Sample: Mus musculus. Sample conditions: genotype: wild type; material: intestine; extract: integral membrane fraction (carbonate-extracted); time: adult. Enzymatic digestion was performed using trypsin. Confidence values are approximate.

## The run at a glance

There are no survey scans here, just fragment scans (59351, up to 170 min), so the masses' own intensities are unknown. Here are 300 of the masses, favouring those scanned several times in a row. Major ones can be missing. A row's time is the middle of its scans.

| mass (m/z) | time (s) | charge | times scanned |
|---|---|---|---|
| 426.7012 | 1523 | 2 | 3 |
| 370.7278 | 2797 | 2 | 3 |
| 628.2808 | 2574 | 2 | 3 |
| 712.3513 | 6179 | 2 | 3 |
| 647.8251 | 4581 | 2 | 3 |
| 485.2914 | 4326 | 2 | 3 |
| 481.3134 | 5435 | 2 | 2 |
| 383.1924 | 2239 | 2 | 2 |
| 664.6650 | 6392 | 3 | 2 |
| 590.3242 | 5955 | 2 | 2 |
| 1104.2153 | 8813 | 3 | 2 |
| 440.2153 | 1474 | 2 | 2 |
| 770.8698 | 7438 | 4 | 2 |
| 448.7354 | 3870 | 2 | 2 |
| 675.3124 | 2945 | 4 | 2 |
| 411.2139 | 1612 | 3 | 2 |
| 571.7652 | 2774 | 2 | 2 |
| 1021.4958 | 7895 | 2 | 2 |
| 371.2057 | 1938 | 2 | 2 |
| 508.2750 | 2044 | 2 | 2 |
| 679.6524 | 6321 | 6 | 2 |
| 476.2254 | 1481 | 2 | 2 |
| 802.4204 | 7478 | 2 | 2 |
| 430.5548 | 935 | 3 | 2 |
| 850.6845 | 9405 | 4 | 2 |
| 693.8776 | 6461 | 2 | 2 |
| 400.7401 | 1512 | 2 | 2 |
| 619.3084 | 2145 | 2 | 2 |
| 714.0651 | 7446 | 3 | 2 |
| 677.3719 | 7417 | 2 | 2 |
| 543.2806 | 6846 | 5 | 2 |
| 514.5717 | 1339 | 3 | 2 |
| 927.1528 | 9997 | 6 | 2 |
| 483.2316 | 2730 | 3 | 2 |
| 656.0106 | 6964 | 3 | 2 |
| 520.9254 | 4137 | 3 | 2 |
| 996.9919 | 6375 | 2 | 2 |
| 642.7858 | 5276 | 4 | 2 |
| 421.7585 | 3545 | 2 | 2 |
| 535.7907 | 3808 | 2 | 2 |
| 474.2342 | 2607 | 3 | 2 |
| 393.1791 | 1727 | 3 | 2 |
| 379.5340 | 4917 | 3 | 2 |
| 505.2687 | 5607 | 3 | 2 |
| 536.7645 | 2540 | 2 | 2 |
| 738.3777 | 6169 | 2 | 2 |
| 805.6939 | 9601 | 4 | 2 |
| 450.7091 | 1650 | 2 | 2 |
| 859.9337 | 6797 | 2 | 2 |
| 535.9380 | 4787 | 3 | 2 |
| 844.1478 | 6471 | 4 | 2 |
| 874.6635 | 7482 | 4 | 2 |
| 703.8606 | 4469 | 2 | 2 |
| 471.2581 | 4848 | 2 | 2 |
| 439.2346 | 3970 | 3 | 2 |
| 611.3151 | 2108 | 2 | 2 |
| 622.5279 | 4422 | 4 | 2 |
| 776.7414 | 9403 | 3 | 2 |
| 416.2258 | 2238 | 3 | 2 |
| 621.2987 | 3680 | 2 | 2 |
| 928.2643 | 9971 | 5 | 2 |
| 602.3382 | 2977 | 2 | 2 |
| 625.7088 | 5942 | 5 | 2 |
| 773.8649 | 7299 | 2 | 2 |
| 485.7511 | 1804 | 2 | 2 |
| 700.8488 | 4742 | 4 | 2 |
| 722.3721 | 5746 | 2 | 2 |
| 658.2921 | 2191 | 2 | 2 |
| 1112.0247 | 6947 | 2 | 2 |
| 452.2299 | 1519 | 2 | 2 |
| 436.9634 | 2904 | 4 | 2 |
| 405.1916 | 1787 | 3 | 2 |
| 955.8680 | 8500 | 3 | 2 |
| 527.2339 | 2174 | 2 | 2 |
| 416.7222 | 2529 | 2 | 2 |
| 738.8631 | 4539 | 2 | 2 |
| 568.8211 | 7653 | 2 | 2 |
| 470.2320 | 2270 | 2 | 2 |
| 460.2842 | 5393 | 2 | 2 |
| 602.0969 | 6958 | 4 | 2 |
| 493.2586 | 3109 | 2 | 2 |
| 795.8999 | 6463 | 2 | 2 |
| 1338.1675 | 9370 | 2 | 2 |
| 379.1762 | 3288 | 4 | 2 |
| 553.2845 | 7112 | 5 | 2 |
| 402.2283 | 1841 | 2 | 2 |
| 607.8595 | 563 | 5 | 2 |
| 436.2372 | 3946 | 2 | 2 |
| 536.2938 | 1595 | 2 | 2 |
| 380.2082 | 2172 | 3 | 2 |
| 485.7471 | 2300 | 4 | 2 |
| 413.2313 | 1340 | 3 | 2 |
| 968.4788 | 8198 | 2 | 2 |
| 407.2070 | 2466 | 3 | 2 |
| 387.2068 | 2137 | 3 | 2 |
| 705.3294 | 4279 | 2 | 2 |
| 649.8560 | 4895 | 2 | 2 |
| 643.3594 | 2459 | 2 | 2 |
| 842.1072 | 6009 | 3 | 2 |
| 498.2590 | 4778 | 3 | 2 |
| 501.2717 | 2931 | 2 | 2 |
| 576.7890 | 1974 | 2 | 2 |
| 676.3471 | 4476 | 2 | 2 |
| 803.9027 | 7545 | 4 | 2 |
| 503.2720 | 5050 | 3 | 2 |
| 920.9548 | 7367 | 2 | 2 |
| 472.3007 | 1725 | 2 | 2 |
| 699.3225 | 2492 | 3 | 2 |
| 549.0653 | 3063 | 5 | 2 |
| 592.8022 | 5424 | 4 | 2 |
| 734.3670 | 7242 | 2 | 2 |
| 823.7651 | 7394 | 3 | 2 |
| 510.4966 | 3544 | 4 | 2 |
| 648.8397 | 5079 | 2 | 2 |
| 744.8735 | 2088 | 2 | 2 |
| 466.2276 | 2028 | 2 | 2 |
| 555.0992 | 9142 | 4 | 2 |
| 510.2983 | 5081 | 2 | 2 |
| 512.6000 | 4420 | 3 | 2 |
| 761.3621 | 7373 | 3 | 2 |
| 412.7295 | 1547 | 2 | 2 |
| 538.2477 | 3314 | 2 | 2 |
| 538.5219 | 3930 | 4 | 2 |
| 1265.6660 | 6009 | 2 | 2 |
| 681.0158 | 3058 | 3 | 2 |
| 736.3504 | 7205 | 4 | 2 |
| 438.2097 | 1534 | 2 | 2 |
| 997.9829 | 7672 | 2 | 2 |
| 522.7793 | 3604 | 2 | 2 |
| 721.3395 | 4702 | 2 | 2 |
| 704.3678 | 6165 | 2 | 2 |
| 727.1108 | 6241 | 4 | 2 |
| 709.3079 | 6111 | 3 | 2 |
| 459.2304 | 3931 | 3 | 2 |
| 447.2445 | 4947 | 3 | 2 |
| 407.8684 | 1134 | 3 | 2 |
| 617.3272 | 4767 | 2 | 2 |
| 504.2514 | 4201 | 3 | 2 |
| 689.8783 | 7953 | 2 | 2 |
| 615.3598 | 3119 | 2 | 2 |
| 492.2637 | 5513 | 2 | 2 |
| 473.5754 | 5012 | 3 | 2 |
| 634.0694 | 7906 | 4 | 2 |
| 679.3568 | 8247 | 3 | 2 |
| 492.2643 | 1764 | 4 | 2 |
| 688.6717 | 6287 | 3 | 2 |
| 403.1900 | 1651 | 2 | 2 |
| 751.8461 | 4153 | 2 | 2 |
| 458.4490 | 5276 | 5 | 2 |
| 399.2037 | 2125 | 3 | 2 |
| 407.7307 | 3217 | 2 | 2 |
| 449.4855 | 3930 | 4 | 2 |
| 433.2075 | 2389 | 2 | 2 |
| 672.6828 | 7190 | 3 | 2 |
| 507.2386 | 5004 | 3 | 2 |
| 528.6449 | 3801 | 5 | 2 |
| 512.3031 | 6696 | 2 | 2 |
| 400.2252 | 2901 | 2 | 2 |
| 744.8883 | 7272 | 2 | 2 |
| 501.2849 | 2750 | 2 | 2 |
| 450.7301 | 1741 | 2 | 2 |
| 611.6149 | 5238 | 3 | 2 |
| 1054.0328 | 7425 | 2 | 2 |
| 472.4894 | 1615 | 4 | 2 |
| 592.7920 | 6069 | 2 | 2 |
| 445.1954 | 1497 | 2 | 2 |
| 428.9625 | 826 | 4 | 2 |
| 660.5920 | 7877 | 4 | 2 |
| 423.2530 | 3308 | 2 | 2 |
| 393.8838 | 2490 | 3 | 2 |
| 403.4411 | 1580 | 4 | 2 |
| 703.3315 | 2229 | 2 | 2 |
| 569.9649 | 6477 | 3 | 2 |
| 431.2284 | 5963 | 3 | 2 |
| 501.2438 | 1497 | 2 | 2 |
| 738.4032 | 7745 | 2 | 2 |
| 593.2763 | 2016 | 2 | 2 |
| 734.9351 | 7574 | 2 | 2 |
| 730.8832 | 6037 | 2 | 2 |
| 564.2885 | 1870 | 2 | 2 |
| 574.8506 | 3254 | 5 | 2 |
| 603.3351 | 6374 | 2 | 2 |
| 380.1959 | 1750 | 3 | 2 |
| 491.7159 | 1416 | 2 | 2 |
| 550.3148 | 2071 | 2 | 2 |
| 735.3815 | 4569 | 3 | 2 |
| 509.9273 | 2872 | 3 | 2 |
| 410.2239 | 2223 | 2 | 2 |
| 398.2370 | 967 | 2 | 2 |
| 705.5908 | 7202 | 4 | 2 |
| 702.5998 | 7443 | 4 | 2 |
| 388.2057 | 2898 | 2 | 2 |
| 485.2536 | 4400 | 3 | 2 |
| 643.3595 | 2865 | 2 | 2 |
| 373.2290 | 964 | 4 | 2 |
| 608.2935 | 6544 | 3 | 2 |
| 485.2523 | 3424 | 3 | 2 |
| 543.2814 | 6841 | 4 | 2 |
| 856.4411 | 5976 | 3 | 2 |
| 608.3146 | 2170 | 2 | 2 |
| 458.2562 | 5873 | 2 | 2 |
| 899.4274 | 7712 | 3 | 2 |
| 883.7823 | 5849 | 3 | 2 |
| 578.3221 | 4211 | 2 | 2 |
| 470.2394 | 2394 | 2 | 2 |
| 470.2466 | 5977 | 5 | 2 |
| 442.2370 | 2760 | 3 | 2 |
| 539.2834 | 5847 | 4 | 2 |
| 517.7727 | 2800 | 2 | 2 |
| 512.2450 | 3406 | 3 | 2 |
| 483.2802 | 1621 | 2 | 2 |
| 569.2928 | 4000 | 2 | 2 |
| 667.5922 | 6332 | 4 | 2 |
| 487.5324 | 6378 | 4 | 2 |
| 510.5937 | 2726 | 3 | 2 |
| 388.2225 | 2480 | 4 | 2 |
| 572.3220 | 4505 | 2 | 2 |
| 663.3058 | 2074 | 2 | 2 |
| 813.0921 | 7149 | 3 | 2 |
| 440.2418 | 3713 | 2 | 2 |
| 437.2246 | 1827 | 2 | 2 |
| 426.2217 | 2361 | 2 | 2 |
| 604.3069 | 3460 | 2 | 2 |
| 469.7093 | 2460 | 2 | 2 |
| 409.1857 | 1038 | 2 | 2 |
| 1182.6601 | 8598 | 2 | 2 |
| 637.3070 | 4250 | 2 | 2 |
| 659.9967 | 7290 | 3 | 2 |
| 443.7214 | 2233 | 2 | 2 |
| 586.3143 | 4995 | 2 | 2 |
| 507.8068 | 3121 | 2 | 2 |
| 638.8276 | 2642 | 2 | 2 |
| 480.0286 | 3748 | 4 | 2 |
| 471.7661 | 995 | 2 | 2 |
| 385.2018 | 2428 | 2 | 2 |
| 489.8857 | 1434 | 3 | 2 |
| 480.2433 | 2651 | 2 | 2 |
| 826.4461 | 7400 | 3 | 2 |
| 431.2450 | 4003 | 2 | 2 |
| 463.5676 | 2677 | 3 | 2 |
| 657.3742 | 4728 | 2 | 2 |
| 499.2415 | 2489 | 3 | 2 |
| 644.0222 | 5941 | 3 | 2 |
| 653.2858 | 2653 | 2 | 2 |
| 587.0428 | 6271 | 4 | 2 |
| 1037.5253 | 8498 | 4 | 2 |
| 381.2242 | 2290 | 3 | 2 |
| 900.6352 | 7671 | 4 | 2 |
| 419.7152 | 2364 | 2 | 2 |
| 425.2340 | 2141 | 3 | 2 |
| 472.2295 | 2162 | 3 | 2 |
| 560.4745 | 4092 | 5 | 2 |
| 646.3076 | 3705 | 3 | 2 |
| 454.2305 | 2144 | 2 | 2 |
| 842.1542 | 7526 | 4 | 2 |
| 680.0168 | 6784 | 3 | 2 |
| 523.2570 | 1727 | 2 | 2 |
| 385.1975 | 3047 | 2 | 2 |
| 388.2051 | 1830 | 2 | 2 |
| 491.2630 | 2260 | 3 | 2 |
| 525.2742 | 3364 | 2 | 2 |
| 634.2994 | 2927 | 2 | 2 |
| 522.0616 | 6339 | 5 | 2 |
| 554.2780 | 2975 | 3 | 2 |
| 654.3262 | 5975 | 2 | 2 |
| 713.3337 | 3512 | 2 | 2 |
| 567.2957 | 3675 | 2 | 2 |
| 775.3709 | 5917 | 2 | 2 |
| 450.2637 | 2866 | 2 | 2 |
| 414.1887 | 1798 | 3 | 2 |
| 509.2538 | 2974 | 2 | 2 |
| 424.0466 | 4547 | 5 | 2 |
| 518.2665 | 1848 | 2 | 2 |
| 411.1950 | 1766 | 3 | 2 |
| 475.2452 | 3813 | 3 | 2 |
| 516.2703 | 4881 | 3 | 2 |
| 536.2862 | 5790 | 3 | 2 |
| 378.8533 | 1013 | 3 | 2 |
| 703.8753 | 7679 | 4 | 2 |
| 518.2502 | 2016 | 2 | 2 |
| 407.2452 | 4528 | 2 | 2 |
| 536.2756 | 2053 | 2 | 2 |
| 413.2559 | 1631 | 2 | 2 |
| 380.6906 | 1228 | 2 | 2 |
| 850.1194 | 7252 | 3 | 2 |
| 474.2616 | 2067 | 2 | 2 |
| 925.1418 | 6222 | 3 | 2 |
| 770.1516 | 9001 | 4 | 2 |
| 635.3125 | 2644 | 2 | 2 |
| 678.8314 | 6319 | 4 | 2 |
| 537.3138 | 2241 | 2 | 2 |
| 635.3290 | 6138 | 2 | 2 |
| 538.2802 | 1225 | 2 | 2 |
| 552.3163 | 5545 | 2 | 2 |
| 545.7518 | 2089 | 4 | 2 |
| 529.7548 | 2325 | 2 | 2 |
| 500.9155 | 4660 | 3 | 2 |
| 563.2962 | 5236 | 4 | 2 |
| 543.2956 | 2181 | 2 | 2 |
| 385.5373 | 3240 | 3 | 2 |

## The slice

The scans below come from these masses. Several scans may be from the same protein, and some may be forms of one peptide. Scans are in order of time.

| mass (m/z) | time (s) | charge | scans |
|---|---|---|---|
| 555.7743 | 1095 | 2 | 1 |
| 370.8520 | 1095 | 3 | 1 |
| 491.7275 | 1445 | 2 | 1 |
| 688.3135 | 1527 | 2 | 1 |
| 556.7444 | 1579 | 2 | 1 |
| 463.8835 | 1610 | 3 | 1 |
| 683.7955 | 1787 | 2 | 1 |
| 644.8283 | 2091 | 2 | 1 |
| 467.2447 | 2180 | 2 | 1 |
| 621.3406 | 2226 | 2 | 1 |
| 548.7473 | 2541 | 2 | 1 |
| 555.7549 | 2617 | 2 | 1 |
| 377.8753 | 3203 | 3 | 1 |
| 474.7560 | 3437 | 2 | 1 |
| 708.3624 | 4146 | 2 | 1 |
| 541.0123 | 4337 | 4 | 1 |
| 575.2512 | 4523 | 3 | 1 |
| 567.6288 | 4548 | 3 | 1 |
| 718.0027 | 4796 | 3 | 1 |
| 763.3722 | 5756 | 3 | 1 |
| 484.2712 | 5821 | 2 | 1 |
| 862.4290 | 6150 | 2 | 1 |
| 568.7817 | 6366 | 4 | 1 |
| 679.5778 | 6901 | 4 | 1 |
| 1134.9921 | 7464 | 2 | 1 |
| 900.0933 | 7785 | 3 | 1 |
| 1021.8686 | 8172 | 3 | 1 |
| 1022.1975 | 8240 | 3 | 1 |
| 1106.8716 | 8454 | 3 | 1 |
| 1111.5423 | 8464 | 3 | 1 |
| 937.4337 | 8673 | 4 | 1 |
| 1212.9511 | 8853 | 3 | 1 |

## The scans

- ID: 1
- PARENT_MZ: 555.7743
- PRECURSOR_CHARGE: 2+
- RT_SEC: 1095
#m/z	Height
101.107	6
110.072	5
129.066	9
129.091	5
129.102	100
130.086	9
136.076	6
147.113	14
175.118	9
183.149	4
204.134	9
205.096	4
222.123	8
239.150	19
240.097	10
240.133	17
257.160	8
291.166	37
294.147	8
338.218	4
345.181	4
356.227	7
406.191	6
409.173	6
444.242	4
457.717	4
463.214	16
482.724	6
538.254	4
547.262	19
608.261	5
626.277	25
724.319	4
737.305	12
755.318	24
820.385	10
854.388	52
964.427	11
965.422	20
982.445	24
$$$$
Assigned peaks: y1 = 147.113; y2 = 204.134; y3 = 291.166; y4 = 406.191; y5 = 463.214; y6 = 626.277; y7 = 755.318; y8 = 854.388; y9 = 982.445; b2 = 257.160; b3 = 356.227; b7 = 820.385; b9 = 964.427; b9++ = 482.724; y1-H2O = 129.102; y1-NH3 = 130.086; y6-H2O = 608.261; y7-H2O = 737.305; y9-NH3 = 965.422; b2-H2O = 239.150; b2-NH3 = 240.133; b3-H2O = 338.218; a1 = 101.107; precursor-NH3++ = 547.262; imm(Y) = 136.076
Putative peptide: KQVEYGDSGK
Confidence: 0.99
Source protein: Chloride channel accessory 4B (Clca4b, Q3UW98)

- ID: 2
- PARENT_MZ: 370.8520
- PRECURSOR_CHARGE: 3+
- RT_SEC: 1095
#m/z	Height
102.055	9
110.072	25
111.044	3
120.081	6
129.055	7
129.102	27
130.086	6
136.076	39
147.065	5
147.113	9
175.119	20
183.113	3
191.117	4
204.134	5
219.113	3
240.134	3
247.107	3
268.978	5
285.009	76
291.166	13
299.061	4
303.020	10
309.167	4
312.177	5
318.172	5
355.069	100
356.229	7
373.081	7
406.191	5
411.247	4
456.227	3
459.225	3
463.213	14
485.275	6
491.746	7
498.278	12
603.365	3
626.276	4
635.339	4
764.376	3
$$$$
Same neutral mass as scan 1, at another charge and at about the same time. Shared peaks include that scan's b3, y1, y2, y3, y4, y5 and y6.
Assigned peaks: y1 = 147.113; y2 = 204.134; y3 = 291.166; y4 = 406.191; y5 = 463.213; y6 = 626.276; b3 = 356.229; b4 = 485.275; y1-H2O = 129.102; y1-NH3 = 130.086; b2-NH3 = 240.134; imm(E) = 102.055; imm(Y) = 136.076
Putative peptide: KQVEYGDSGK
Confidence: 0.99
Source protein: Chloride channel accessory 4B (Clca4b, Q3UW98)
Probably mixed in: KAFEHSVHR, 3+, precursor 370.86. Ions: y1 = 175.119; y2 = 312.177; y3 = 411.247; y4 = 498.278; y5 = 635.339; y6 = 764.376

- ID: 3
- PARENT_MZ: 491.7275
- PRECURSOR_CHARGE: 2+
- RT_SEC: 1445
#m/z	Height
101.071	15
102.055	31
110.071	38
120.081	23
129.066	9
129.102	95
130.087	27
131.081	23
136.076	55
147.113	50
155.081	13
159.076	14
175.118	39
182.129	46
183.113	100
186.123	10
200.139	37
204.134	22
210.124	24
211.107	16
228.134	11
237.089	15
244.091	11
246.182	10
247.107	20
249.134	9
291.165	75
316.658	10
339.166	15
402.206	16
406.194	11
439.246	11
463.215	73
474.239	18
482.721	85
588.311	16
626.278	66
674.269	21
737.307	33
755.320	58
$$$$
Relative to scan 1, this peptide measures about 128.09 Da lighter. The peaks in common include that scan's y1, y2, y3, y4, y5, y6 and y7. Shifted by that mass: scan 1's b3 to 228.134 (b2 here).
Assigned peaks: y1 = 147.113; y2 = 204.134; y3 = 291.165; y4 = 406.194; y5 = 463.215; y6 = 626.278; y7 = 755.320; b2 = 228.134; y1-H2O = 129.102; y1-NH3 = 130.087; y2-H2O = 186.123; y7-H2O = 737.307; b2-H2O = 210.124; b2-NH3 = 211.107; b3-H2O = 339.166; a1 = 101.071; a2 = 200.139; precursor-H2O++ = 482.721; imm(E) = 102.055; imm(Y) = 136.076
Putative peptide: QVEYGDSGK
Confidence: 0.99
Source protein: Chloride channel accessory 4B (Clca4b, Q3UW98)

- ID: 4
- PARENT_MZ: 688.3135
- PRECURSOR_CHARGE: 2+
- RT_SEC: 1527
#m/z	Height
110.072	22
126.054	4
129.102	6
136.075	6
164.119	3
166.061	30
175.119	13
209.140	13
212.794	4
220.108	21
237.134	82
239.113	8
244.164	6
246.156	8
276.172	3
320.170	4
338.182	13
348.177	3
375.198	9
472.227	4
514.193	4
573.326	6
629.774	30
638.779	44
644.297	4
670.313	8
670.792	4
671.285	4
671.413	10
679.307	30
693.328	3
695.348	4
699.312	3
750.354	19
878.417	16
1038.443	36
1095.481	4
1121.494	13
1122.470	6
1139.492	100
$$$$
Assigned peaks: y1 = 175.119; y6 = 693.328; y7 = 750.354; y8 = 878.417; y9 = 1038.443; y10 = 1139.492; y11++ = 638.779; b2 = 237.134; b3 = 338.182; y10-H2O = 1121.494; y10-NH3 = 1122.470; y11-H2O++ = 629.774; b3-H2O = 320.170; a2 = 209.140; precursor-H2O++ = 679.307; int(HT) = 239.113; imm(H) = 110.072
Putative peptide: VHTC(+57.02)QGGSC(+57.02)ITR
Confidence: 0.99
Source protein: Chloride channel accessory 4B (Clca4b, Q3UW98)

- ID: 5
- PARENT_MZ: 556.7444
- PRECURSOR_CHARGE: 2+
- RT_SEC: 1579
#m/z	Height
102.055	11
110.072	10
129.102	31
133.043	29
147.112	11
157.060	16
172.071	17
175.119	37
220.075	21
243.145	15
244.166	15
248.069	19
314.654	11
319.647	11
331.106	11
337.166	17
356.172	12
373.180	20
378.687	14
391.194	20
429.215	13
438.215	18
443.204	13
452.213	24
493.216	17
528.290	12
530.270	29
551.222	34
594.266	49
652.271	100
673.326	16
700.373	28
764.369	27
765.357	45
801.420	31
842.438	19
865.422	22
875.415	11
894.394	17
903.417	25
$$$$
Assigned peaks: y1 = 175.119; y4 = 493.216; y5 = 594.266; y7 = 764.369; y8 = 865.422; b2 = 248.069; y5-CH4SO = 530.270; y7-CH4SO = 700.373; y8-CH4SO = 801.420; b3-H2O = 331.106; a1 = 133.043; a2 = 220.075
Putative peptide: C(+57.02)STGITGM(+15.99)NR
Confidence: 0.99
Source protein: Chloride channel accessory 4B (Clca4b, Q3UW98)

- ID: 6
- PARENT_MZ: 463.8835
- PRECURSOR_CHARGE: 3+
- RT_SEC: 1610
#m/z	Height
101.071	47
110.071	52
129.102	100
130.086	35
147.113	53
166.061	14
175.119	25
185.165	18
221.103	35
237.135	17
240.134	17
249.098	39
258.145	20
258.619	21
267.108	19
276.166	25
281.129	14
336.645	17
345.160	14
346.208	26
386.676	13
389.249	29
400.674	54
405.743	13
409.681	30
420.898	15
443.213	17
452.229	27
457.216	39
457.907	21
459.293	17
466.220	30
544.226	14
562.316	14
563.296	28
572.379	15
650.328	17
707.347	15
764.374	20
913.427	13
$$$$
Compared with scan 4, the neutral mass is about 14.02 Da heavier. Shared peaks include scan 4's b2 and y1. Moved by the same mass: that scan's y6 to 707.347, y7 to 764.374.
Assigned peaks: y1 = 175.119; y2 = 276.166; y3 = 389.249; y4 = 563.296; y5 = 650.328; y6 = 707.347; y7 = 764.374; b2 = 237.135; imm(Q) = 101.071; imm(H) = 110.071
Putative peptide: VHTC(+57.02)QGGSC(+71.04)ITR
Confidence: 0.90
Source protein: Chloride channel accessory 4B (Clca4b, Q3UW98)

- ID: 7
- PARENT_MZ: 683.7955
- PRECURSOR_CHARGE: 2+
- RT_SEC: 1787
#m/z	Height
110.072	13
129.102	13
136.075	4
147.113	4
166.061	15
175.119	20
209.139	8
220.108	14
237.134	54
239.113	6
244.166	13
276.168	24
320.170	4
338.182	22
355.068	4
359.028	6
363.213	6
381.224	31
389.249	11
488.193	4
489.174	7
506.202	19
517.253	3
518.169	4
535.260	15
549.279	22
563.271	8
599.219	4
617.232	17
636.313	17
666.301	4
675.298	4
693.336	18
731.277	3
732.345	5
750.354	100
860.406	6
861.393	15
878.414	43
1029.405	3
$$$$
Relative to scan 4, this peptide measures about 9.04 Da lighter. Recurring here: scan 4's b2, b3, y1, y6, y7 and y8. Moved by the same mass: scan 4's y9 to 1029.405.
Assigned peaks: y1 = 175.119; y2 = 276.168; y3 = 389.249; y4 = 549.279; y5 = 636.313; y6 = 693.336; y7 = 750.354; y8 = 878.414; y9 = 1029.405; b2 = 237.134; b3 = 338.182; b4 = 489.174; b5 = 617.232; b7 = 731.277; y7-H2O = 732.345; y8-H2O = 860.406; y8-NH3 = 861.393; y9-H2O++ = 506.202; b3-H2O = 320.170; b5-H2O = 599.219; a2 = 209.139; int(HT) = 239.113; int(HTC(+47.98)Q) = 518.169; imm(H) = 110.072
Putative peptide: VHTC(+47.98)QGGSC(+57.02)ITR
Confidence: 0.90
Source protein: Chloride channel accessory 4B (Clca4b, Q3UW98)

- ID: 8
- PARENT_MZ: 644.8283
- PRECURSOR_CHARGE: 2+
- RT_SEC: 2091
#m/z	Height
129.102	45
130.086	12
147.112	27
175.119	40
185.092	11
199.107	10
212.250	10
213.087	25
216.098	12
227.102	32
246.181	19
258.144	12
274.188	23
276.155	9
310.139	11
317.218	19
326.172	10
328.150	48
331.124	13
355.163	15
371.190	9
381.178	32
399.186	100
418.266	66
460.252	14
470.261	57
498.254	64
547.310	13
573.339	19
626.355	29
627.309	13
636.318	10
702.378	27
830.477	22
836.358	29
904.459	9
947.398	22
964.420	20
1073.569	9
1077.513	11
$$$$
Assigned peaks: y1 = 175.119; y2 = 274.188; y4 = 460.252; y5 = 573.339; y6 = 702.378; y7 = 830.477; y9 = 1073.569; b2 = 216.098; b3 = 331.124; precursor-NH3++ = 636.318
Putative peptide: TNDQKELGEVR
Confidence: 0.99
Source protein: Alpha-1,3-mannosyl-glycoprotein 2-beta-N-acetylglucosaminyltransferase (Mgat1, P27808)

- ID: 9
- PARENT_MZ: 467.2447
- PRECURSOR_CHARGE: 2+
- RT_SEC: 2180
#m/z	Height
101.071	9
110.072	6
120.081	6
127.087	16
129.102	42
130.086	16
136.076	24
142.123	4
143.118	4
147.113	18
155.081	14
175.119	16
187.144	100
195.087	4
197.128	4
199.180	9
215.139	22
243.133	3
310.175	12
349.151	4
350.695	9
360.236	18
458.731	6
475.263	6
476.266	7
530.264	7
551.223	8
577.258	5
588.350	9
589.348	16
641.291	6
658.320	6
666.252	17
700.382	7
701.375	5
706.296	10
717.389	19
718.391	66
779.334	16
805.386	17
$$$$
Assigned peaks: y1 = 147.113; y2 = 310.175; y4 = 530.264; y5 = 658.320; y6 = 805.386; y1-H2O = 129.102; y1-NH3 = 130.086; y5-NH3 = 641.291; precursor-NH3++ = 458.731; imm(Q) = 101.071; imm(F) = 120.081; imm(Y) = 136.076
Putative peptide: KFQGYYK
Confidence: 0.99
Source protein: Alpha-1,3-mannosyl-glycoprotein 2-beta-N-acetylglucosaminyltransferase (Mgat1, P27808)

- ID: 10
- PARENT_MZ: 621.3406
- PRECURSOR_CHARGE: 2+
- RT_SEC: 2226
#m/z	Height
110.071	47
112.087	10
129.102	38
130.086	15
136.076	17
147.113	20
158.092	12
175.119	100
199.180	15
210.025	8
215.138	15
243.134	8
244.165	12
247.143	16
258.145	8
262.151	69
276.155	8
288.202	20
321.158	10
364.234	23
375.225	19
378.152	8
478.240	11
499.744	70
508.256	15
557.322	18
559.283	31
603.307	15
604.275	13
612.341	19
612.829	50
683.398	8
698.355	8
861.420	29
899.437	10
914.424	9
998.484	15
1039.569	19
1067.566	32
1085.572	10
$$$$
Assigned peaks: y1 = 175.119; y5 = 559.283; y8++ = 508.256; b3 = 364.234; b5 = 683.398; b9 = 1067.566; y1-NH3 = 158.092; y6-NH3 = 698.355; y7-NH3 = 861.420; y8-NH3 = 998.484; y8-NH3++ = 499.744; a2 = 199.180; a9 = 1039.569; precursor-H2O++ = 612.341; precursor-NH3++ = 612.829; imm(H) = 110.071; imm(R-NH3) = 112.087; imm(Y) = 136.076
Putative peptide: LLHYRPSAER
Confidence: 0.90
Source protein: Alpha-1,3-mannosyl-glycoprotein 2-beta-N-acetylglucosaminyltransferase (Mgat1, P27808)

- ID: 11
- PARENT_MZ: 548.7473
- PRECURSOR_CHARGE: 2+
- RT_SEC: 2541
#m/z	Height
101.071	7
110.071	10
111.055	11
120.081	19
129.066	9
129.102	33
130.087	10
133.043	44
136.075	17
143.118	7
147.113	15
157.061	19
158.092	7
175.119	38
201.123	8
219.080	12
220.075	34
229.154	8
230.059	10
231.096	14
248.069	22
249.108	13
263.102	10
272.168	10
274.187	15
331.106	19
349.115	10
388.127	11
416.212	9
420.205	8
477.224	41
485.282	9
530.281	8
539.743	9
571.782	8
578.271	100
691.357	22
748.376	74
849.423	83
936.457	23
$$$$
Relative to scan 5, the neutral mass is about 15.99 Da lighter. Shared peaks include that scan's b2 and y1. Shifted by that mass: scan 5's y4 to 477.224, y5 to 578.271, y7 to 748.376, y8 to 849.423.
Assigned peaks: y1 = 175.119; y3 = 420.205; y4 = 477.224; y5 = 578.271; y6 = 691.357; y7 = 748.376; y8 = 849.423; y9 = 936.457; b2 = 248.069; b3 = 349.115; y1-NH3 = 158.092; y8-H2O++ = 416.212; b2-H2O = 230.059; b3-H2O = 331.106; b4-H2O = 388.127; a1 = 133.043; a2 = 220.075; precursor-H2O++ = 539.743
Putative peptide: C(+57.02)STGITGMNR
Confidence: 0.99
Source protein: Chloride channel accessory 4B (Clca4b, Q3UW98)

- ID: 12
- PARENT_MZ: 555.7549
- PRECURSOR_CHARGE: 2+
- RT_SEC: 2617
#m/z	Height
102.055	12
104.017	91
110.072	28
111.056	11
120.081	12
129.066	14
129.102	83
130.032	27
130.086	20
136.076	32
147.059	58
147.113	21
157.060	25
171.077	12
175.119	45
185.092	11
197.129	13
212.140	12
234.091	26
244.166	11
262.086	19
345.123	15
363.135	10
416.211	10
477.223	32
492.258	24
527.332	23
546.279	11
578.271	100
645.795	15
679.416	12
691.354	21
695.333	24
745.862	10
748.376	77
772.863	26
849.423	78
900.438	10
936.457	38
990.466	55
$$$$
Relative to scan 11, the neutral mass is about 14.02 Da heavier. Recurring here: that scan's y1, y4, y5, y6, y7, y8 and y9. Shifted by that mass: scan 11's b2 to 262.086, b3 to 363.135.
Assigned peaks: y1 = 175.119; y4 = 477.223; y5 = 578.271; y6 = 691.354; y7 = 748.376; y8 = 849.423; y9 = 936.457; b2 = 262.086; b3 = 363.135; y8-H2O++ = 416.211; b3-H2O = 345.123; a1 = 147.059; a2 = 234.091
Putative peptide: C(+71.04)STGITGMNR
Confidence: 0.90
Source protein: Chloride channel accessory 4B (Clca4b, Q3UW98)

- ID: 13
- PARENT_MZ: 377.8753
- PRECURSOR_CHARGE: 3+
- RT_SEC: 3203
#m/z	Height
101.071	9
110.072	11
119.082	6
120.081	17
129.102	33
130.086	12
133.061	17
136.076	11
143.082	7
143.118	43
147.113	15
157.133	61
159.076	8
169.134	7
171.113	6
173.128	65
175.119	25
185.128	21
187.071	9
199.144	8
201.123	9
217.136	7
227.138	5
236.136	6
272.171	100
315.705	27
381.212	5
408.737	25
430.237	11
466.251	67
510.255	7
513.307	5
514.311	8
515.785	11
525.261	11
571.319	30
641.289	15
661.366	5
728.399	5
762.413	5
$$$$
Assigned peaks: y1 = 175.119; y5++ = 315.705; y7++ = 408.737; y8++ = 466.251; y9++ = 515.785; b2 = 201.123; y4-NH3 = 514.311; y6-NH3 = 728.399; a2 = 173.128
Putative peptide: TVDADVLSRR
Confidence: 0.99
Source protein: BOS complex subunit NCLN (Ncln, Q8VCM8)

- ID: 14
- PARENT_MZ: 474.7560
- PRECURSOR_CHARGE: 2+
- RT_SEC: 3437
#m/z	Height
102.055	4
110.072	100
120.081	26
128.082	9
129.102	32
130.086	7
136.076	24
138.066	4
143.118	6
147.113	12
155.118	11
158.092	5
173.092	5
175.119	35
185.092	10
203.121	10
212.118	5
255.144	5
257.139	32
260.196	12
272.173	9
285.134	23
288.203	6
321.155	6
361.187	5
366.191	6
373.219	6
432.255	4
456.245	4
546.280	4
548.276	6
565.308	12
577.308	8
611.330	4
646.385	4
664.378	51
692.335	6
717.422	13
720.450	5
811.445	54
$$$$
Assigned peaks: y1 = 175.119; y4 = 565.308; y5 = 664.378; y6 = 811.445; b2 = 285.134; b5 = 611.330; y1-NH3 = 158.092; y2-NH3 = 321.155; b3-H2O = 366.191; a2 = 257.139; int(FVN) = 361.187; imm(H) = 110.072; imm(F) = 120.081; imm(Y) = 136.076
Putative peptide: HFVNLYR
Confidence: 0.99
Source protein: 2-oxoglutarate and iron-dependent oxygenase domain-containing protein 3 (Ogfod3, Q9D136)

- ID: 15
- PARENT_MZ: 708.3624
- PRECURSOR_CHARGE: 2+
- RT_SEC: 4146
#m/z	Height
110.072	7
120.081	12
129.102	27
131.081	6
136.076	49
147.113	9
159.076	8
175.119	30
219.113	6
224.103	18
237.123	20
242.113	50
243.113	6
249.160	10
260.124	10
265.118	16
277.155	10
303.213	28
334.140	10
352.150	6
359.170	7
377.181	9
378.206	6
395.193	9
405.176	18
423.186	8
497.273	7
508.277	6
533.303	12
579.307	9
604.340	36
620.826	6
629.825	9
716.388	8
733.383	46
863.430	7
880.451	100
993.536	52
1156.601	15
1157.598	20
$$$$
Assigned peaks: y1 = 175.119; y2 = 303.213; y4 = 533.303; y5 = 604.340; y6 = 733.383; y7 = 880.451; y8 = 993.536; y8++ = 497.273; y9 = 1156.601; b2 = 159.076; b3 = 260.124; b4 = 423.186; y7-NH3 = 863.430; b3-H2O = 242.113; b4-H2O = 405.176; a2 = 131.081; a4 = 395.193; int(TY-CO) = 237.123; int(YL-CO) = 249.160; int(TY) = 265.118; int(YL) = 277.155; int(STY-H2O) = 334.140; int(STY) = 352.150; imm(F) = 120.081; imm(Y) = 136.076; y9 isotope = 1157.598
Putative peptide: ASTYLFEATEKR
Confidence: 0.99
Source protein: Chloride channel accessory 4B (Clca4b, Q3UW98)

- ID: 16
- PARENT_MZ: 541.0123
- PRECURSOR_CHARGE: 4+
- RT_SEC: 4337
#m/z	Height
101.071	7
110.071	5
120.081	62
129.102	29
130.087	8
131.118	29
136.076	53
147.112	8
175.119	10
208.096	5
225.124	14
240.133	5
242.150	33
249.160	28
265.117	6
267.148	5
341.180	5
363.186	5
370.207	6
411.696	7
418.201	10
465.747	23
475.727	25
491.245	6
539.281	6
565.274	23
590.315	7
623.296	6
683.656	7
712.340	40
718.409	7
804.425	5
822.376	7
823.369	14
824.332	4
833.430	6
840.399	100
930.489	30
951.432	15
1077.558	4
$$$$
Assigned peaks: y1 = 147.112; y3 = 363.186; y4 = 491.245; y5 = 590.315; y6 = 718.409; y7 = 833.430; y8 = 930.489; y8++ = 465.747; y9 = 1077.558; y9++ = 539.281; y1-H2O = 129.102; y1-NH3 = 130.087; a2 = 249.160; int(PDK) = 341.180; imm(Q) = 101.071; imm(F) = 120.081; imm(Y) = 136.076
Putative peptide: LYEKDC(+57.02)QFFPDKVQSEK
Confidence: 0.99
Source protein: Chloride channel accessory 4B (Clca4b, Q3UW98)
Probably mixed in: LQQFFNER, 2+, precursor 541.27. Ions: y1 = 175.119; b2 = 242.150; b3 = 370.207; y3 = 418.201; y4 = 565.274; y5 = 712.340; y6 = 840.399

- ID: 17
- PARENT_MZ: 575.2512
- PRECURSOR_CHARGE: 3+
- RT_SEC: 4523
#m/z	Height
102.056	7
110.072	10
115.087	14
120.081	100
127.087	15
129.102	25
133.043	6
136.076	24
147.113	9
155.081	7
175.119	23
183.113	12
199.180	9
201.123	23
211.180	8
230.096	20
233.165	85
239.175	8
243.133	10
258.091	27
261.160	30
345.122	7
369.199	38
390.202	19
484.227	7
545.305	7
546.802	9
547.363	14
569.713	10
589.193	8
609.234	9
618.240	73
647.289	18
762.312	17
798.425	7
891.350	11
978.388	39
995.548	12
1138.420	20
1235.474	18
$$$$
Assigned peaks: y1 = 175.119; y3 = 369.199; y4 = 484.227; y5 = 647.289; y6 = 762.312; y7 = 891.350; y8 = 978.388; y9 = 1138.420; y9++ = 569.713; y10 = 1235.474; y10++ = 618.240; b2 = 261.160; b3 = 390.202; y10-H2O++ = 609.234; a2 = 233.165; int(PC(+57.02)-CO) = 230.096; int(IE) = 243.133; int(PC(+57.02)) = 258.091; int(PC(+57.02)S) = 345.122; int(PC(+57.02)SED) = 589.193; imm(E) = 102.056; imm(H) = 110.072; imm(F) = 120.081; imm(C(cam)) = 133.043; imm(Y) = 136.076
Putative peptide: FIEVPC(+57.02)SEDYDGHR
Confidence: 0.99
Source protein: 2-oxoglutarate and iron-dependent oxygenase domain-containing protein 3 (Ogfod3, Q9D136)

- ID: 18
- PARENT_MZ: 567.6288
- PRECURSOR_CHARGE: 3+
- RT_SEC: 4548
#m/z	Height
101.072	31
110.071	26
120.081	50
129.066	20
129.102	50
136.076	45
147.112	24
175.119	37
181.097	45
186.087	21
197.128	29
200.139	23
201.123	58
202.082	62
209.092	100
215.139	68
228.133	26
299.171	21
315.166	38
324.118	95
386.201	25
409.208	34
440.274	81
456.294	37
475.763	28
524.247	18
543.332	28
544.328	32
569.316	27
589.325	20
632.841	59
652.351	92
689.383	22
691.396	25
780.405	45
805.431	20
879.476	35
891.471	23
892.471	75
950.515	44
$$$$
Assigned peaks: y1 = 147.112; y3 = 440.274; y5 = 652.351; y6 = 780.405; y7 = 879.476; y8 = 950.515; y8++ = 475.763; y10++ = 589.325; y11++ = 632.841; y12++ = 689.383; b2 = 209.092; b3 = 324.118; y1-H2O = 129.102; a2 = 181.097; int(NI-CO) = 200.139; int(LS) = 201.123; int(SN) = 202.082; int(NI) = 228.133; int(NIA) = 299.171; int(LSN) = 315.166; int(SNIA) = 386.201; imm(Q) = 101.072; imm(H) = 110.071
Putative peptide: (-17.03)-QPDLSNIAVQPDHRK
Confidence: 0.99
Source protein: Alpha-1,3-mannosyl-glycoprotein 2-beta-N-acetylglucosaminyltransferase (Mgat1, P27808)

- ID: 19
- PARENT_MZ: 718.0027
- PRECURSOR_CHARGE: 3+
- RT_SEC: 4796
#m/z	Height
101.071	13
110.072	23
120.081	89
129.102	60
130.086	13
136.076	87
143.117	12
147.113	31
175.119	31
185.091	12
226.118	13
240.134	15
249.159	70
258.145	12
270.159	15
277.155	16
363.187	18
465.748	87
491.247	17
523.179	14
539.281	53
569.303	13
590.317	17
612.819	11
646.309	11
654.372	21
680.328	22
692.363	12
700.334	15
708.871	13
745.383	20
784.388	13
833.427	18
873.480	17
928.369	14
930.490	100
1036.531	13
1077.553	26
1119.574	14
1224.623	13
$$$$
Compared with scan 16, this peptide measures about 9.03 Da lighter. Recurring here: that scan's y3, y4, y5, y7, y8, y8++, y9 and y9++.
Assigned peaks: y1 = 147.113; y3 = 363.187; y4 = 491.247; y5 = 590.317; y7 = 833.427; y8 = 930.490; y8++ = 465.748; y9 = 1077.553; y9++ = 539.281; y10 = 1224.623; y10++ = 612.819; b2 = 277.155; b7 = 928.369; y1-H2O = 129.102; y1-NH3 = 130.086; y2-H2O = 258.145; a2 = 249.159; int(KDC(+47.98)Q) = 523.179; imm(Q) = 101.071; imm(F) = 120.081; imm(Y) = 136.076
Putative peptide: LYEKDC(+47.98)QFFPDKVQSEK
Confidence: 0.85
Source protein: Chloride channel accessory 4B (Clca4b, Q3UW98)

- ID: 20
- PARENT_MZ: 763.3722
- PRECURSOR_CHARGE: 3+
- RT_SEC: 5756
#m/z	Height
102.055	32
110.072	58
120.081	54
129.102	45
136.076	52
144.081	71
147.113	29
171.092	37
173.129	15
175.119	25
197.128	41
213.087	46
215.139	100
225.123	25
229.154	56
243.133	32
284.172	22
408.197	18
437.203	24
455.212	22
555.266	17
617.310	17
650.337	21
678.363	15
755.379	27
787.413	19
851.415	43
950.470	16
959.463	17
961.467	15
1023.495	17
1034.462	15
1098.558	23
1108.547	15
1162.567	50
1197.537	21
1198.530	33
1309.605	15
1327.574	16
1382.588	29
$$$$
Assigned peaks: y1 = 147.113; y2 = 284.172; y5 = 617.310; y8 = 950.470; y10 = 1162.567; y11 = 1309.605; y18++ = 1023.495; b2 = 243.133; b8 = 851.415; y1-H2O = 129.102; y7-CH4SO = 787.413; y10-CH4SO = 1098.558; b2-H2O = 225.123; b4-H2O = 455.212; b9-H2O = 961.467; b10-H2O = 1108.547; b10-NH3++ = 555.266; a1 = 102.055; a2 = 215.139; int(PD) = 213.087; int(AAHQ) = 408.197; imm(H) = 110.072; imm(F) = 120.081
Putative peptide: ELETVAAHQFPDVSFSM(+15.99)VHK
Confidence: 0.90
Source protein: BOS complex subunit NCLN (Ncln, Q8VCM8)

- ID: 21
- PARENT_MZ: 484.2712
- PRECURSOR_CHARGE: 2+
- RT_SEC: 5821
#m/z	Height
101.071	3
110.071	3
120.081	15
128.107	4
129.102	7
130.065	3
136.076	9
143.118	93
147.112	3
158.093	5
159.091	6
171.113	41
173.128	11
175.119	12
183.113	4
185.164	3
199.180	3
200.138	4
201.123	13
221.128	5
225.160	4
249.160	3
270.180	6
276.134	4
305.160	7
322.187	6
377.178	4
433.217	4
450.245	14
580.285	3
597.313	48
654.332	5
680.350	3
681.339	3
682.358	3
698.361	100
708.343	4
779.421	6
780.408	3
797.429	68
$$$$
Assigned peaks: y1 = 175.119; y2 = 322.187; y3 = 450.245; y4 = 597.313; y5 = 698.361; y6 = 797.429; b2 = 171.113; b3 = 270.180; y1-NH3 = 158.093; y2-NH3 = 305.160; y3-NH3 = 433.217; y4-NH3 = 580.285; y5-H2O = 680.350; y5-NH3 = 681.339; y6-H2O = 779.421; y6-NH3 = 780.408; a2 = 143.118; int(VT-CO) = 173.128; int(VT-H2O) = 183.113; int(VT) = 201.123; int(FQ) = 276.134; int(TFQ) = 377.178; imm(Q) = 101.071; imm(F) = 120.081
Putative peptide: GIVTFQFR
Confidence: 0.99
Source protein: Alpha-1,3-mannosyl-glycoprotein 2-beta-N-acetylglucosaminyltransferase (Mgat1, P27808)

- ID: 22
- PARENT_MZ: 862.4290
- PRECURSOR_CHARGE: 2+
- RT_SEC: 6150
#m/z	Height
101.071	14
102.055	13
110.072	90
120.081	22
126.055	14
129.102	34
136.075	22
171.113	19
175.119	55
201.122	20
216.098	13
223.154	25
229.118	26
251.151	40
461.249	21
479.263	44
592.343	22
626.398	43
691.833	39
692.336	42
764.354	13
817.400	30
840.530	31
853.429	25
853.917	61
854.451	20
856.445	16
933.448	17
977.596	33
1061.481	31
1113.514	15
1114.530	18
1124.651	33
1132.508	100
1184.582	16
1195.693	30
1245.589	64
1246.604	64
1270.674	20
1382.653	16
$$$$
Assigned peaks: y1 = 175.119; y7 = 817.400; y9 = 1061.481; y10 = 1132.508; y11 = 1245.589; y12 = 1382.653; y12++ = 691.833; b2 = 229.118; b4 = 479.263; b5 = 592.343; b4-H2O = 461.249; a1 = 102.055; a2 = 201.122; precursor-H2O++ = 853.429; precursor-NH3++ = 853.917; int(IH-CO) = 223.154; int(IH) = 251.151; imm(H) = 110.072; y12++ isotope = 692.336
Putative peptide: EVIHLAEDAEAELER
Confidence: 0.99
Source protein: Alpha-1,3-mannosyl-glycoprotein 2-beta-N-acetylglucosaminyltransferase (Mgat1, P27808)

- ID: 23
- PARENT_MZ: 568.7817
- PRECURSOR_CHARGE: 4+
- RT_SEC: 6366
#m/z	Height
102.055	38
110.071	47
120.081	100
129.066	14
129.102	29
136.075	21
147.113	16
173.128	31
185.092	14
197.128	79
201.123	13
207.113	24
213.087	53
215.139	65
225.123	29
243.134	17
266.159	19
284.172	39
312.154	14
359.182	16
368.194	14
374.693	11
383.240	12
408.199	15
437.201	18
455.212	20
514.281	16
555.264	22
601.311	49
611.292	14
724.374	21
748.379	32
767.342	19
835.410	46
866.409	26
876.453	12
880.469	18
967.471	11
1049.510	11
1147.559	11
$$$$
Compared with scan 20, this peptide measures about 16.00 Da lighter. Shared peaks include that scan's b2, y1 and y2. Moved by the same mass: that scan's y5 to 601.311.
Assigned peaks: y1 = 147.113; y2 = 284.172; y3 = 383.240; y4 = 514.281; y5 = 601.311; y6 = 748.379; y6++ = 374.693; y7 = 835.410; y9 = 1049.510; b2 = 243.134; y1-H2O = 129.102; y2-H2O = 266.159; b2-H2O = 225.123; b4-H2O = 455.212; b10-NH3++ = 555.264; a1 = 102.055; a2 = 215.139; int(TV-CO) = 173.128; int(PD-CO) = 185.092; int(TV) = 201.123; int(PD) = 213.087; int(PDV) = 312.154; int(AAHQ) = 408.199; imm(H) = 110.071; imm(F) = 120.081
Putative peptide: ELETVAAHQFPDVSFSMVHK
Confidence: 0.90
Source protein: BOS complex subunit NCLN (Ncln, Q8VCM8)

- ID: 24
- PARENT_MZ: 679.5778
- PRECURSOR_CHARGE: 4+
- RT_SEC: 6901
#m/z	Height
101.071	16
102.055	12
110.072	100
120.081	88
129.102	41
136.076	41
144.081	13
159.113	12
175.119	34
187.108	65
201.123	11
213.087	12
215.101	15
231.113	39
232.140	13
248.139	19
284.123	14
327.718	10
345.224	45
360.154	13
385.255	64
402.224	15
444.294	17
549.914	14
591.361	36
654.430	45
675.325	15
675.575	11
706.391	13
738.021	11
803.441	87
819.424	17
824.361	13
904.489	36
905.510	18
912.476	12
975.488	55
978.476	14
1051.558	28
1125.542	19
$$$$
Assigned peaks: y1 = 175.119; y2 = 232.140; y3 = 345.224; y4 = 444.294; y5 = 591.361; y6 = 706.391; y7 = 803.441; y7++ = 402.224; y8 = 904.489; y9 = 1051.558; b3-NH3 = 360.154; b13-NH3++ = 824.361; a1 = 101.071; a2 = 248.139; precursor-NH3++++ = 675.325; int(PD) = 213.087; imm(E) = 102.055; imm(H) = 110.072; imm(F) = 120.081; imm(Y) = 136.076; precursor-NH3++++ isotope = 675.575
Putative peptide: QFTQC(+57.02)EEKAEYIHFTPDFVLGR
Confidence: 0.90
Source protein: Chloride channel accessory 4B (Clca4b, Q3UW98)

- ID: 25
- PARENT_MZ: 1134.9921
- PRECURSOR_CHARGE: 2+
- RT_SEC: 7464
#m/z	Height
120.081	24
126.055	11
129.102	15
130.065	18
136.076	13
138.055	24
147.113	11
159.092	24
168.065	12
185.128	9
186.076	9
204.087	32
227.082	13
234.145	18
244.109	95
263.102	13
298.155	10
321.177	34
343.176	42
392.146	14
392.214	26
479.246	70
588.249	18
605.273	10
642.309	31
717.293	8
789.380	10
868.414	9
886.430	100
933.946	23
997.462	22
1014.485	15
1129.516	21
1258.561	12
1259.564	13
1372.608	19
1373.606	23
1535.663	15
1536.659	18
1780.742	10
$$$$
Assigned peaks: y1 = 147.113; y2 = 234.145; y3 = 321.177; y4 = 392.214; y5 = 479.246; y6 = 642.309; y7 = 789.380; y8 = 886.430; y9 = 1014.485; y10 = 1129.516; y11 = 1258.561; y12 = 1372.608; y13 = 1535.663; b2 = 244.109; b3 = 343.176; b5 = 605.273; y1-H2O = 129.102; y8-H2O = 868.414; y9-NH3 = 997.462; int(FD) = 263.102; int(FDE) = 392.146; imm(F) = 120.081; imm(Y) = 136.076; imm(W) = 159.092; y11 isotope = 1259.564; y12 isotope = 1373.606; y13 isotope = 1536.659
Putative peptide: WGVFDEYNEDQPFYSASSK
Confidence: 0.99
Source protein: Chloride channel accessory 4B (Clca4b, Q3UW98)

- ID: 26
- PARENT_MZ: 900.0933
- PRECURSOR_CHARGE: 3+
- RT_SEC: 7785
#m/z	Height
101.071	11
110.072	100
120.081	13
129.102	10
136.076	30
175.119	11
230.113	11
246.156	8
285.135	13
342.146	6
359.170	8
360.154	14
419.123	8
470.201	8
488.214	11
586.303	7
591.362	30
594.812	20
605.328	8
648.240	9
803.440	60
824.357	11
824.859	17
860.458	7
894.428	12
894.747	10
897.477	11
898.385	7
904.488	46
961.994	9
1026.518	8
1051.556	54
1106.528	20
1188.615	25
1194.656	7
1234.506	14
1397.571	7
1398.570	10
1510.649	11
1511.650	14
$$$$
Against scan 24, this peptide measures about 17.02 Da lighter. The peaks in common include scan 24's y1, y5, y7, y8 and y9.
Assigned peaks: y1 = 175.119; y5 = 591.362; y7 = 803.440; y8 = 904.488; y9 = 1051.556; y10 = 1188.615; y10++ = 594.812; b3 = 360.154; b4 = 488.214; b5 = 648.240; b10 = 1234.506; b11 = 1397.571; b12 = 1510.649; b13++ = 824.357; y10-NH3++ = 586.303; b3-H2O = 342.146; b4-H2O = 470.201; int(TQ) = 230.113; int(HF) = 285.135; int(C(+57.02)EE) = 419.123; imm(Q) = 101.071; imm(H) = 110.072; imm(F) = 120.081; imm(Y) = 136.076; b13++ isotope = 824.859; b11 isotope = 1398.570; b12 isotope = 1511.650
Putative peptide: (-17.03)-QFTQC(+57.02)EEKAEYIHFTPDFVLGR
Confidence: 0.99
Source protein: Chloride channel accessory 4B (Clca4b, Q3UW98)

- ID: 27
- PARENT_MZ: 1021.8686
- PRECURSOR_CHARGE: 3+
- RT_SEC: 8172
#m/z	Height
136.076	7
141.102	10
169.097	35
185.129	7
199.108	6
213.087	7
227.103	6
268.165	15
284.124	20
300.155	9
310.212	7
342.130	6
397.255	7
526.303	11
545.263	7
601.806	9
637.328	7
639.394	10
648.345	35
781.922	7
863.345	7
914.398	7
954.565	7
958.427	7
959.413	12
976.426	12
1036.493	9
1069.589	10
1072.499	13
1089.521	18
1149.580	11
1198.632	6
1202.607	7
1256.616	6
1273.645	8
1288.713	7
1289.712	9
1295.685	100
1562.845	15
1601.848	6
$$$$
Assigned peaks: y3 = 397.255; y4 = 526.303; y8 = 954.565; y9 = 1069.589; y10 = 1198.632; y11 = 1295.685; y11++ = 648.345; y14 = 1562.845; y14++ = 781.922; b8 = 863.345; b9 = 976.426; b10 = 1089.521; b11 = 1202.607; b12 = 1273.645; b9-H2O = 958.427; b9-NH3 = 959.413; b10-NH3 = 1072.499; b12-NH3 = 1256.616; int(PA-CO) = 141.102; int(PA) = 169.097; int(IA) = 185.129; int(PE-CO) = 199.108; int(DP) = 213.087; int(PE) = 227.103; int(PAV) = 268.165; int(DPA) = 284.124; int(AID) = 300.155; int(PED) = 342.130; imm(Y) = 136.076
Putative peptide: LNGNGYEDIIIAIDPAVPEDTTIIEHIK
Confidence: 0.90
Source protein: Chloride channel accessory 4B (Clca4b, Q3UW98)

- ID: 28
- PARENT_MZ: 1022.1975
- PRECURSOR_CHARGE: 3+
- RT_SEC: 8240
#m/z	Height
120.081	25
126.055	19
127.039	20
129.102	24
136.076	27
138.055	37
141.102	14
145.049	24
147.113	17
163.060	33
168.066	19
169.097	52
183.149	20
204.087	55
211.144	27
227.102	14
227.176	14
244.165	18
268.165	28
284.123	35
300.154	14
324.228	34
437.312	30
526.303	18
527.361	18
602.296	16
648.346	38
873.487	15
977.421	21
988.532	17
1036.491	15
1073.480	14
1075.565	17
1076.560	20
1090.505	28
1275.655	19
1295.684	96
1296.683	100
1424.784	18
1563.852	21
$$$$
Assigned peaks: y1 = 147.113; y4 = 526.303; y11 = 1295.684; y11++ = 648.346; b9 = 977.421; b10 = 1090.505; y1-H2O = 129.102; b10-NH3 = 1073.480; int(PAV) = 268.165; int(DPA) = 284.123; int(AID) = 300.154; imm(Y) = 136.076; y11 isotope = 1296.683
Putative peptide: LN(+0.98)GNGYEDIIIAIDPAVPEDTTIIEHIK
Confidence: 0.35
Other candidates: LNGN(+0.98)GYEDIIIAIDPAVPEDTTIIEHIK 0.20
Source protein: Chloride channel accessory 4B (Clca4b, Q3UW98), if the peptide is right

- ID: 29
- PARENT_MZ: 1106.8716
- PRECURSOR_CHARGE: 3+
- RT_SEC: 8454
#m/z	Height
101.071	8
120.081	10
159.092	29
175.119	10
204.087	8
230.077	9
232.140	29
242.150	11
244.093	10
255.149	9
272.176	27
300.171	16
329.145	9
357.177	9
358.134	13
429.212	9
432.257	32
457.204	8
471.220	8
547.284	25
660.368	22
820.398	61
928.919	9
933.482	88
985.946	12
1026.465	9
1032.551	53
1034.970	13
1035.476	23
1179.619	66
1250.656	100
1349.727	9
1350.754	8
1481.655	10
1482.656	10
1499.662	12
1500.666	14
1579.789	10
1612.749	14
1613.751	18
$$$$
Assigned peaks: y1 = 175.119; y2 = 232.140; y4 = 432.257; y5 = 547.284; y6 = 660.368; y7 = 820.398; y8 = 933.482; y9 = 1032.551; y10 = 1179.619; y11 = 1250.656; y12 = 1349.727; b2 = 300.171; b3 = 429.212; b13 = 1499.662; b14 = 1612.749; b18++ = 1034.970; b13-H2O = 1481.655; b18-NH3++ = 1026.465; a2 = 272.176; int(DN) = 230.077; int(LQ) = 242.150; int(QD) = 244.093; int(DNV) = 329.145; int(LQD) = 357.177; int(QDN) = 358.134; int(QDNV) = 457.204; int(LQDN) = 471.220; imm(Q) = 101.071; imm(F) = 120.081; imm(W) = 159.092; b18++ isotope = 1035.476; b13-H2O isotope = 1482.656; b13 isotope = 1500.666; b14 isotope = 1613.751
Putative peptide: WLEDSLDHTDSSLLQDNVAFVLC(+57.02)LDTVGR
Confidence: 0.99
Source protein: BOS complex subunit NCLN (Ncln, Q8VCM8)

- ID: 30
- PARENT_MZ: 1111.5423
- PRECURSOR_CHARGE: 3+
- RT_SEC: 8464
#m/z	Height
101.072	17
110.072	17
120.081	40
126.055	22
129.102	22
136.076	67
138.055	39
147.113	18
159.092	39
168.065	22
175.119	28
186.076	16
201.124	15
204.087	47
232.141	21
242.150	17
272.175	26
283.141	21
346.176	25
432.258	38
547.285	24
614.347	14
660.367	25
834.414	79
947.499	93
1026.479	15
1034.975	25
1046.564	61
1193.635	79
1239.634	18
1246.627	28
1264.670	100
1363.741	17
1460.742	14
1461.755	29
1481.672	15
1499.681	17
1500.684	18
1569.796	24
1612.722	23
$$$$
Assigned peaks: y1 = 175.119; y2 = 232.141; y4 = 432.258; y5 = 547.285; y6 = 660.367; y7 = 834.414; y8 = 947.499; y9 = 1046.564; y10 = 1193.635; y11 = 1264.670; y12 = 1363.741; b18++ = 1034.975; y13-NH3 = 1460.742; a2 = 272.175; int(SL) = 201.124; int(LQ) = 242.150; imm(Q) = 101.072; imm(H) = 110.072; imm(F) = 120.081; imm(W) = 159.092
Putative peptide: WLEDSLDHTDSSLLQDNVAFVLC(+71.04)LDTVGR
Confidence: 0.40
Source protein: BOS complex subunit NCLN (Ncln, Q8VCM8), if the peptide is right

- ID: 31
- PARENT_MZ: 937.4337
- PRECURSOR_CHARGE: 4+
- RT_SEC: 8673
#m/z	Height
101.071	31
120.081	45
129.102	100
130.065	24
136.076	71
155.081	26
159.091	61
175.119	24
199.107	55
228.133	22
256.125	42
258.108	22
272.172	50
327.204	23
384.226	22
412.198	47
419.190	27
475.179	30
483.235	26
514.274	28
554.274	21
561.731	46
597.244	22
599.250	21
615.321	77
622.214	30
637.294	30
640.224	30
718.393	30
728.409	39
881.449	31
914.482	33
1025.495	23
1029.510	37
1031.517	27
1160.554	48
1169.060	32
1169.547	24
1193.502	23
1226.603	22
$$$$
Assigned peaks: y1 = 175.119; y2 = 272.172; y4 = 514.274; y5 = 615.321; y6 = 728.409; y7 = 914.482; y8 = 1029.510; y9 = 1160.554; b3 = 256.125; b6 = 599.250; a3 = 228.133; imm(Q) = 101.071; imm(F) = 120.081; imm(W) = 159.091
Putative peptide: GTPPDMPVFTEQMQVQEEQIDSVMDWLTNQPR
Confidence: 0.90
Source protein: BOS complex subunit NCLN (Ncln, Q8VCM8)

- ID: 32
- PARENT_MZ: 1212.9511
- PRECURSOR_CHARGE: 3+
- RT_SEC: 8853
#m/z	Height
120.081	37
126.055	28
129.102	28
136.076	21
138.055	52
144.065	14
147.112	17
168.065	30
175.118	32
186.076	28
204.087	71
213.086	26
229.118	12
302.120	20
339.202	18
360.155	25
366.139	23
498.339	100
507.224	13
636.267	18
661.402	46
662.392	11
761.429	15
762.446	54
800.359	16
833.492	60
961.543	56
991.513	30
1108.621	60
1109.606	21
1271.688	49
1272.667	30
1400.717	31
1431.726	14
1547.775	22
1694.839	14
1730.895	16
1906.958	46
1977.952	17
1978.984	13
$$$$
Assigned peaks: y1 = 175.118; y4 = 498.339; y5 = 661.402; y6 = 762.446; y7 = 833.492; y8 = 961.543; y9 = 1108.621; y10 = 1271.688; y11 = 1400.717; y12 = 1547.775; y13 = 1694.839; y15 = 1906.958; y16 = 1977.952; b7 = 761.429; b13 = 1431.726; b16 = 1730.895; int(PD) = 213.086; int(VE) = 229.118; int(PAAV) = 339.202; int(PDF) = 360.155; int(PDFF) = 507.224; int(PDFFE) = 636.267; imm(F) = 120.081; imm(Y) = 136.076
Putative peptide: FKFPAAVVVEDDLEVAPDFFEYFQATYPLLR
Confidence: 0.98
Source protein: Alpha-1,3-mannosyl-glycoprotein 2-beta-N-acetylglucosaminyltransferase (Mgat1, P27808)

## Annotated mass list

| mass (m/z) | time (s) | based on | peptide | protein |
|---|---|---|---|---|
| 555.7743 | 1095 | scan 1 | KQVEYGDSGK | Clca4b |
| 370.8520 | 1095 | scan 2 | KQVEYGDSGK | Clca4b |
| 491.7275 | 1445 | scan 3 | QVEYGDSGK | Clca4b |
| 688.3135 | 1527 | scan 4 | VHTC(+57.02)QGGSC(+57.02)ITR | Clca4b |
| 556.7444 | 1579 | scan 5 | C(+57.02)STGITGM(+15.99)NR | Clca4b |
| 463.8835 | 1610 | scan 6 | VHTC(+57.02)QGGSC(+71.04)ITR | Clca4b |
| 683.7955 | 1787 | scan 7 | VHTC(+47.98)QGGSC(+57.02)ITR | Clca4b |
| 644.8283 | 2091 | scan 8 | TNDQKELGEVR | Mgat1 |
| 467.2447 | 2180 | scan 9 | KFQGYYK | Mgat1 |
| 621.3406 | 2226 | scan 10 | LLHYRPSAER | Mgat1 |
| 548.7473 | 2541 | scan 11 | C(+57.02)STGITGMNR | Clca4b |
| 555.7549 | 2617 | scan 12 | C(+71.04)STGITGMNR | Clca4b |
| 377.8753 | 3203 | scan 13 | TVDADVLSRR | Ncln |
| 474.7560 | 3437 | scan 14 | HFVNLYR | Ogfod3 |
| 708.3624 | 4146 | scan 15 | ASTYLFEATEKR | Clca4b |
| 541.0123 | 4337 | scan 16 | LYEKDC(+57.02)QFFPDKVQSEK | Clca4b |
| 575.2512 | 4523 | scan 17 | FIEVPC(+57.02)SEDYDGHR | Ogfod3 |
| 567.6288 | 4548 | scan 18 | (-17.03)-QPDLSNIAVQPDHRK | Mgat1 |
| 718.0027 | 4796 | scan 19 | LYEKDC(+47.98)QFFPDKVQSEK | Clca4b |
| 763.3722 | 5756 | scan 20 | ELETVAAHQFPDVSFSM(+15.99)VHK | Ncln |
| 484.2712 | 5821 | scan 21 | GIVTFQFR | Mgat1 |
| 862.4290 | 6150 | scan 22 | EVIHLAEDAEAELER | Mgat1 |
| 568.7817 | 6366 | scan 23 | ELETVAAHQFPDVSFSMVHK | Ncln |
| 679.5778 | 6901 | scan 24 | QFTQC(+57.02)EEKAEYIHFTPDFVLGR | Clca4b |
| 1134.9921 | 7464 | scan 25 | WGVFDEYNEDQPFYSASSK | Clca4b |
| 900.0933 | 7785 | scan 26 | (-17.03)-QFTQC(+57.02)EEKAEYIHFTPDFVLGR | Clca4b |
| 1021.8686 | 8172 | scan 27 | LNGNGYEDIIIAIDPAVPEDTTIIEHIK | Clca4b |
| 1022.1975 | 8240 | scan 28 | LN(+0.98)GNGYEDIIIAIDPAVPEDTTIIEHIK (only a guess) | Clca4b, if the peptide is right |
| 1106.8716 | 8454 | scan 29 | WLEDSLDHTDSSLLQDNVAFVLC(+57.02)LDTVGR | Ncln |
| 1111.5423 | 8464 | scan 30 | WLEDSLDHTDSSLLQDNVAFVLC(+71.04)LDTVGR (only a guess) | Ncln, if the peptide is right |
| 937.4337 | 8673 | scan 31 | GTPPDMPVFTEQMQVQEEQIDSVMDWLTNQPR | Ncln |
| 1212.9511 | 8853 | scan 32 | FKFPAAVVVEDDLEVAPDFFEYFQATYPLLR | Mgat1 |

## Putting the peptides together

- Scans 1, 2, 3, 4, 5, 6, 7, 11, 12, 15, 16, 19, 24, 25, 26 and 27: 9 peptides of Chloride channel accessory 4B (Clca4b, Q3UW98). These scans cover residues 28-55, 61-72, 122-153, 164-182, 189-210 and 220-236 of its 925 residues. Scan 28 may belong here too.
- Scans 8, 9, 10, 18, 21, 22 and 32: 7 peptides of Alpha-1,3-mannosyl-glycoprotein 2-beta-N-acetylglucosaminyltransferase (Mgat1, P27808). These scans cover residues 53-67, 127-136, 166-186, 202-232, 377-387 and 420-427 of its 447 residues.
- Scans 13, 20, 23, 29 and 31: 4 peptides of BOS complex subunit NCLN (Ncln, Q8VCM8). These scans cover residues 74-83, 288-316, 340-359 and 433-464 of its 563 residues. Scan 30 may belong here too.
- Scans 14 and 17: 2 peptides of 2-oxoglutarate and iron-dependent oxygenase domain-containing protein 3 (Ogfod3, Q9D136). These scans cover residues 81-94 and 153-159 of its 315 residues.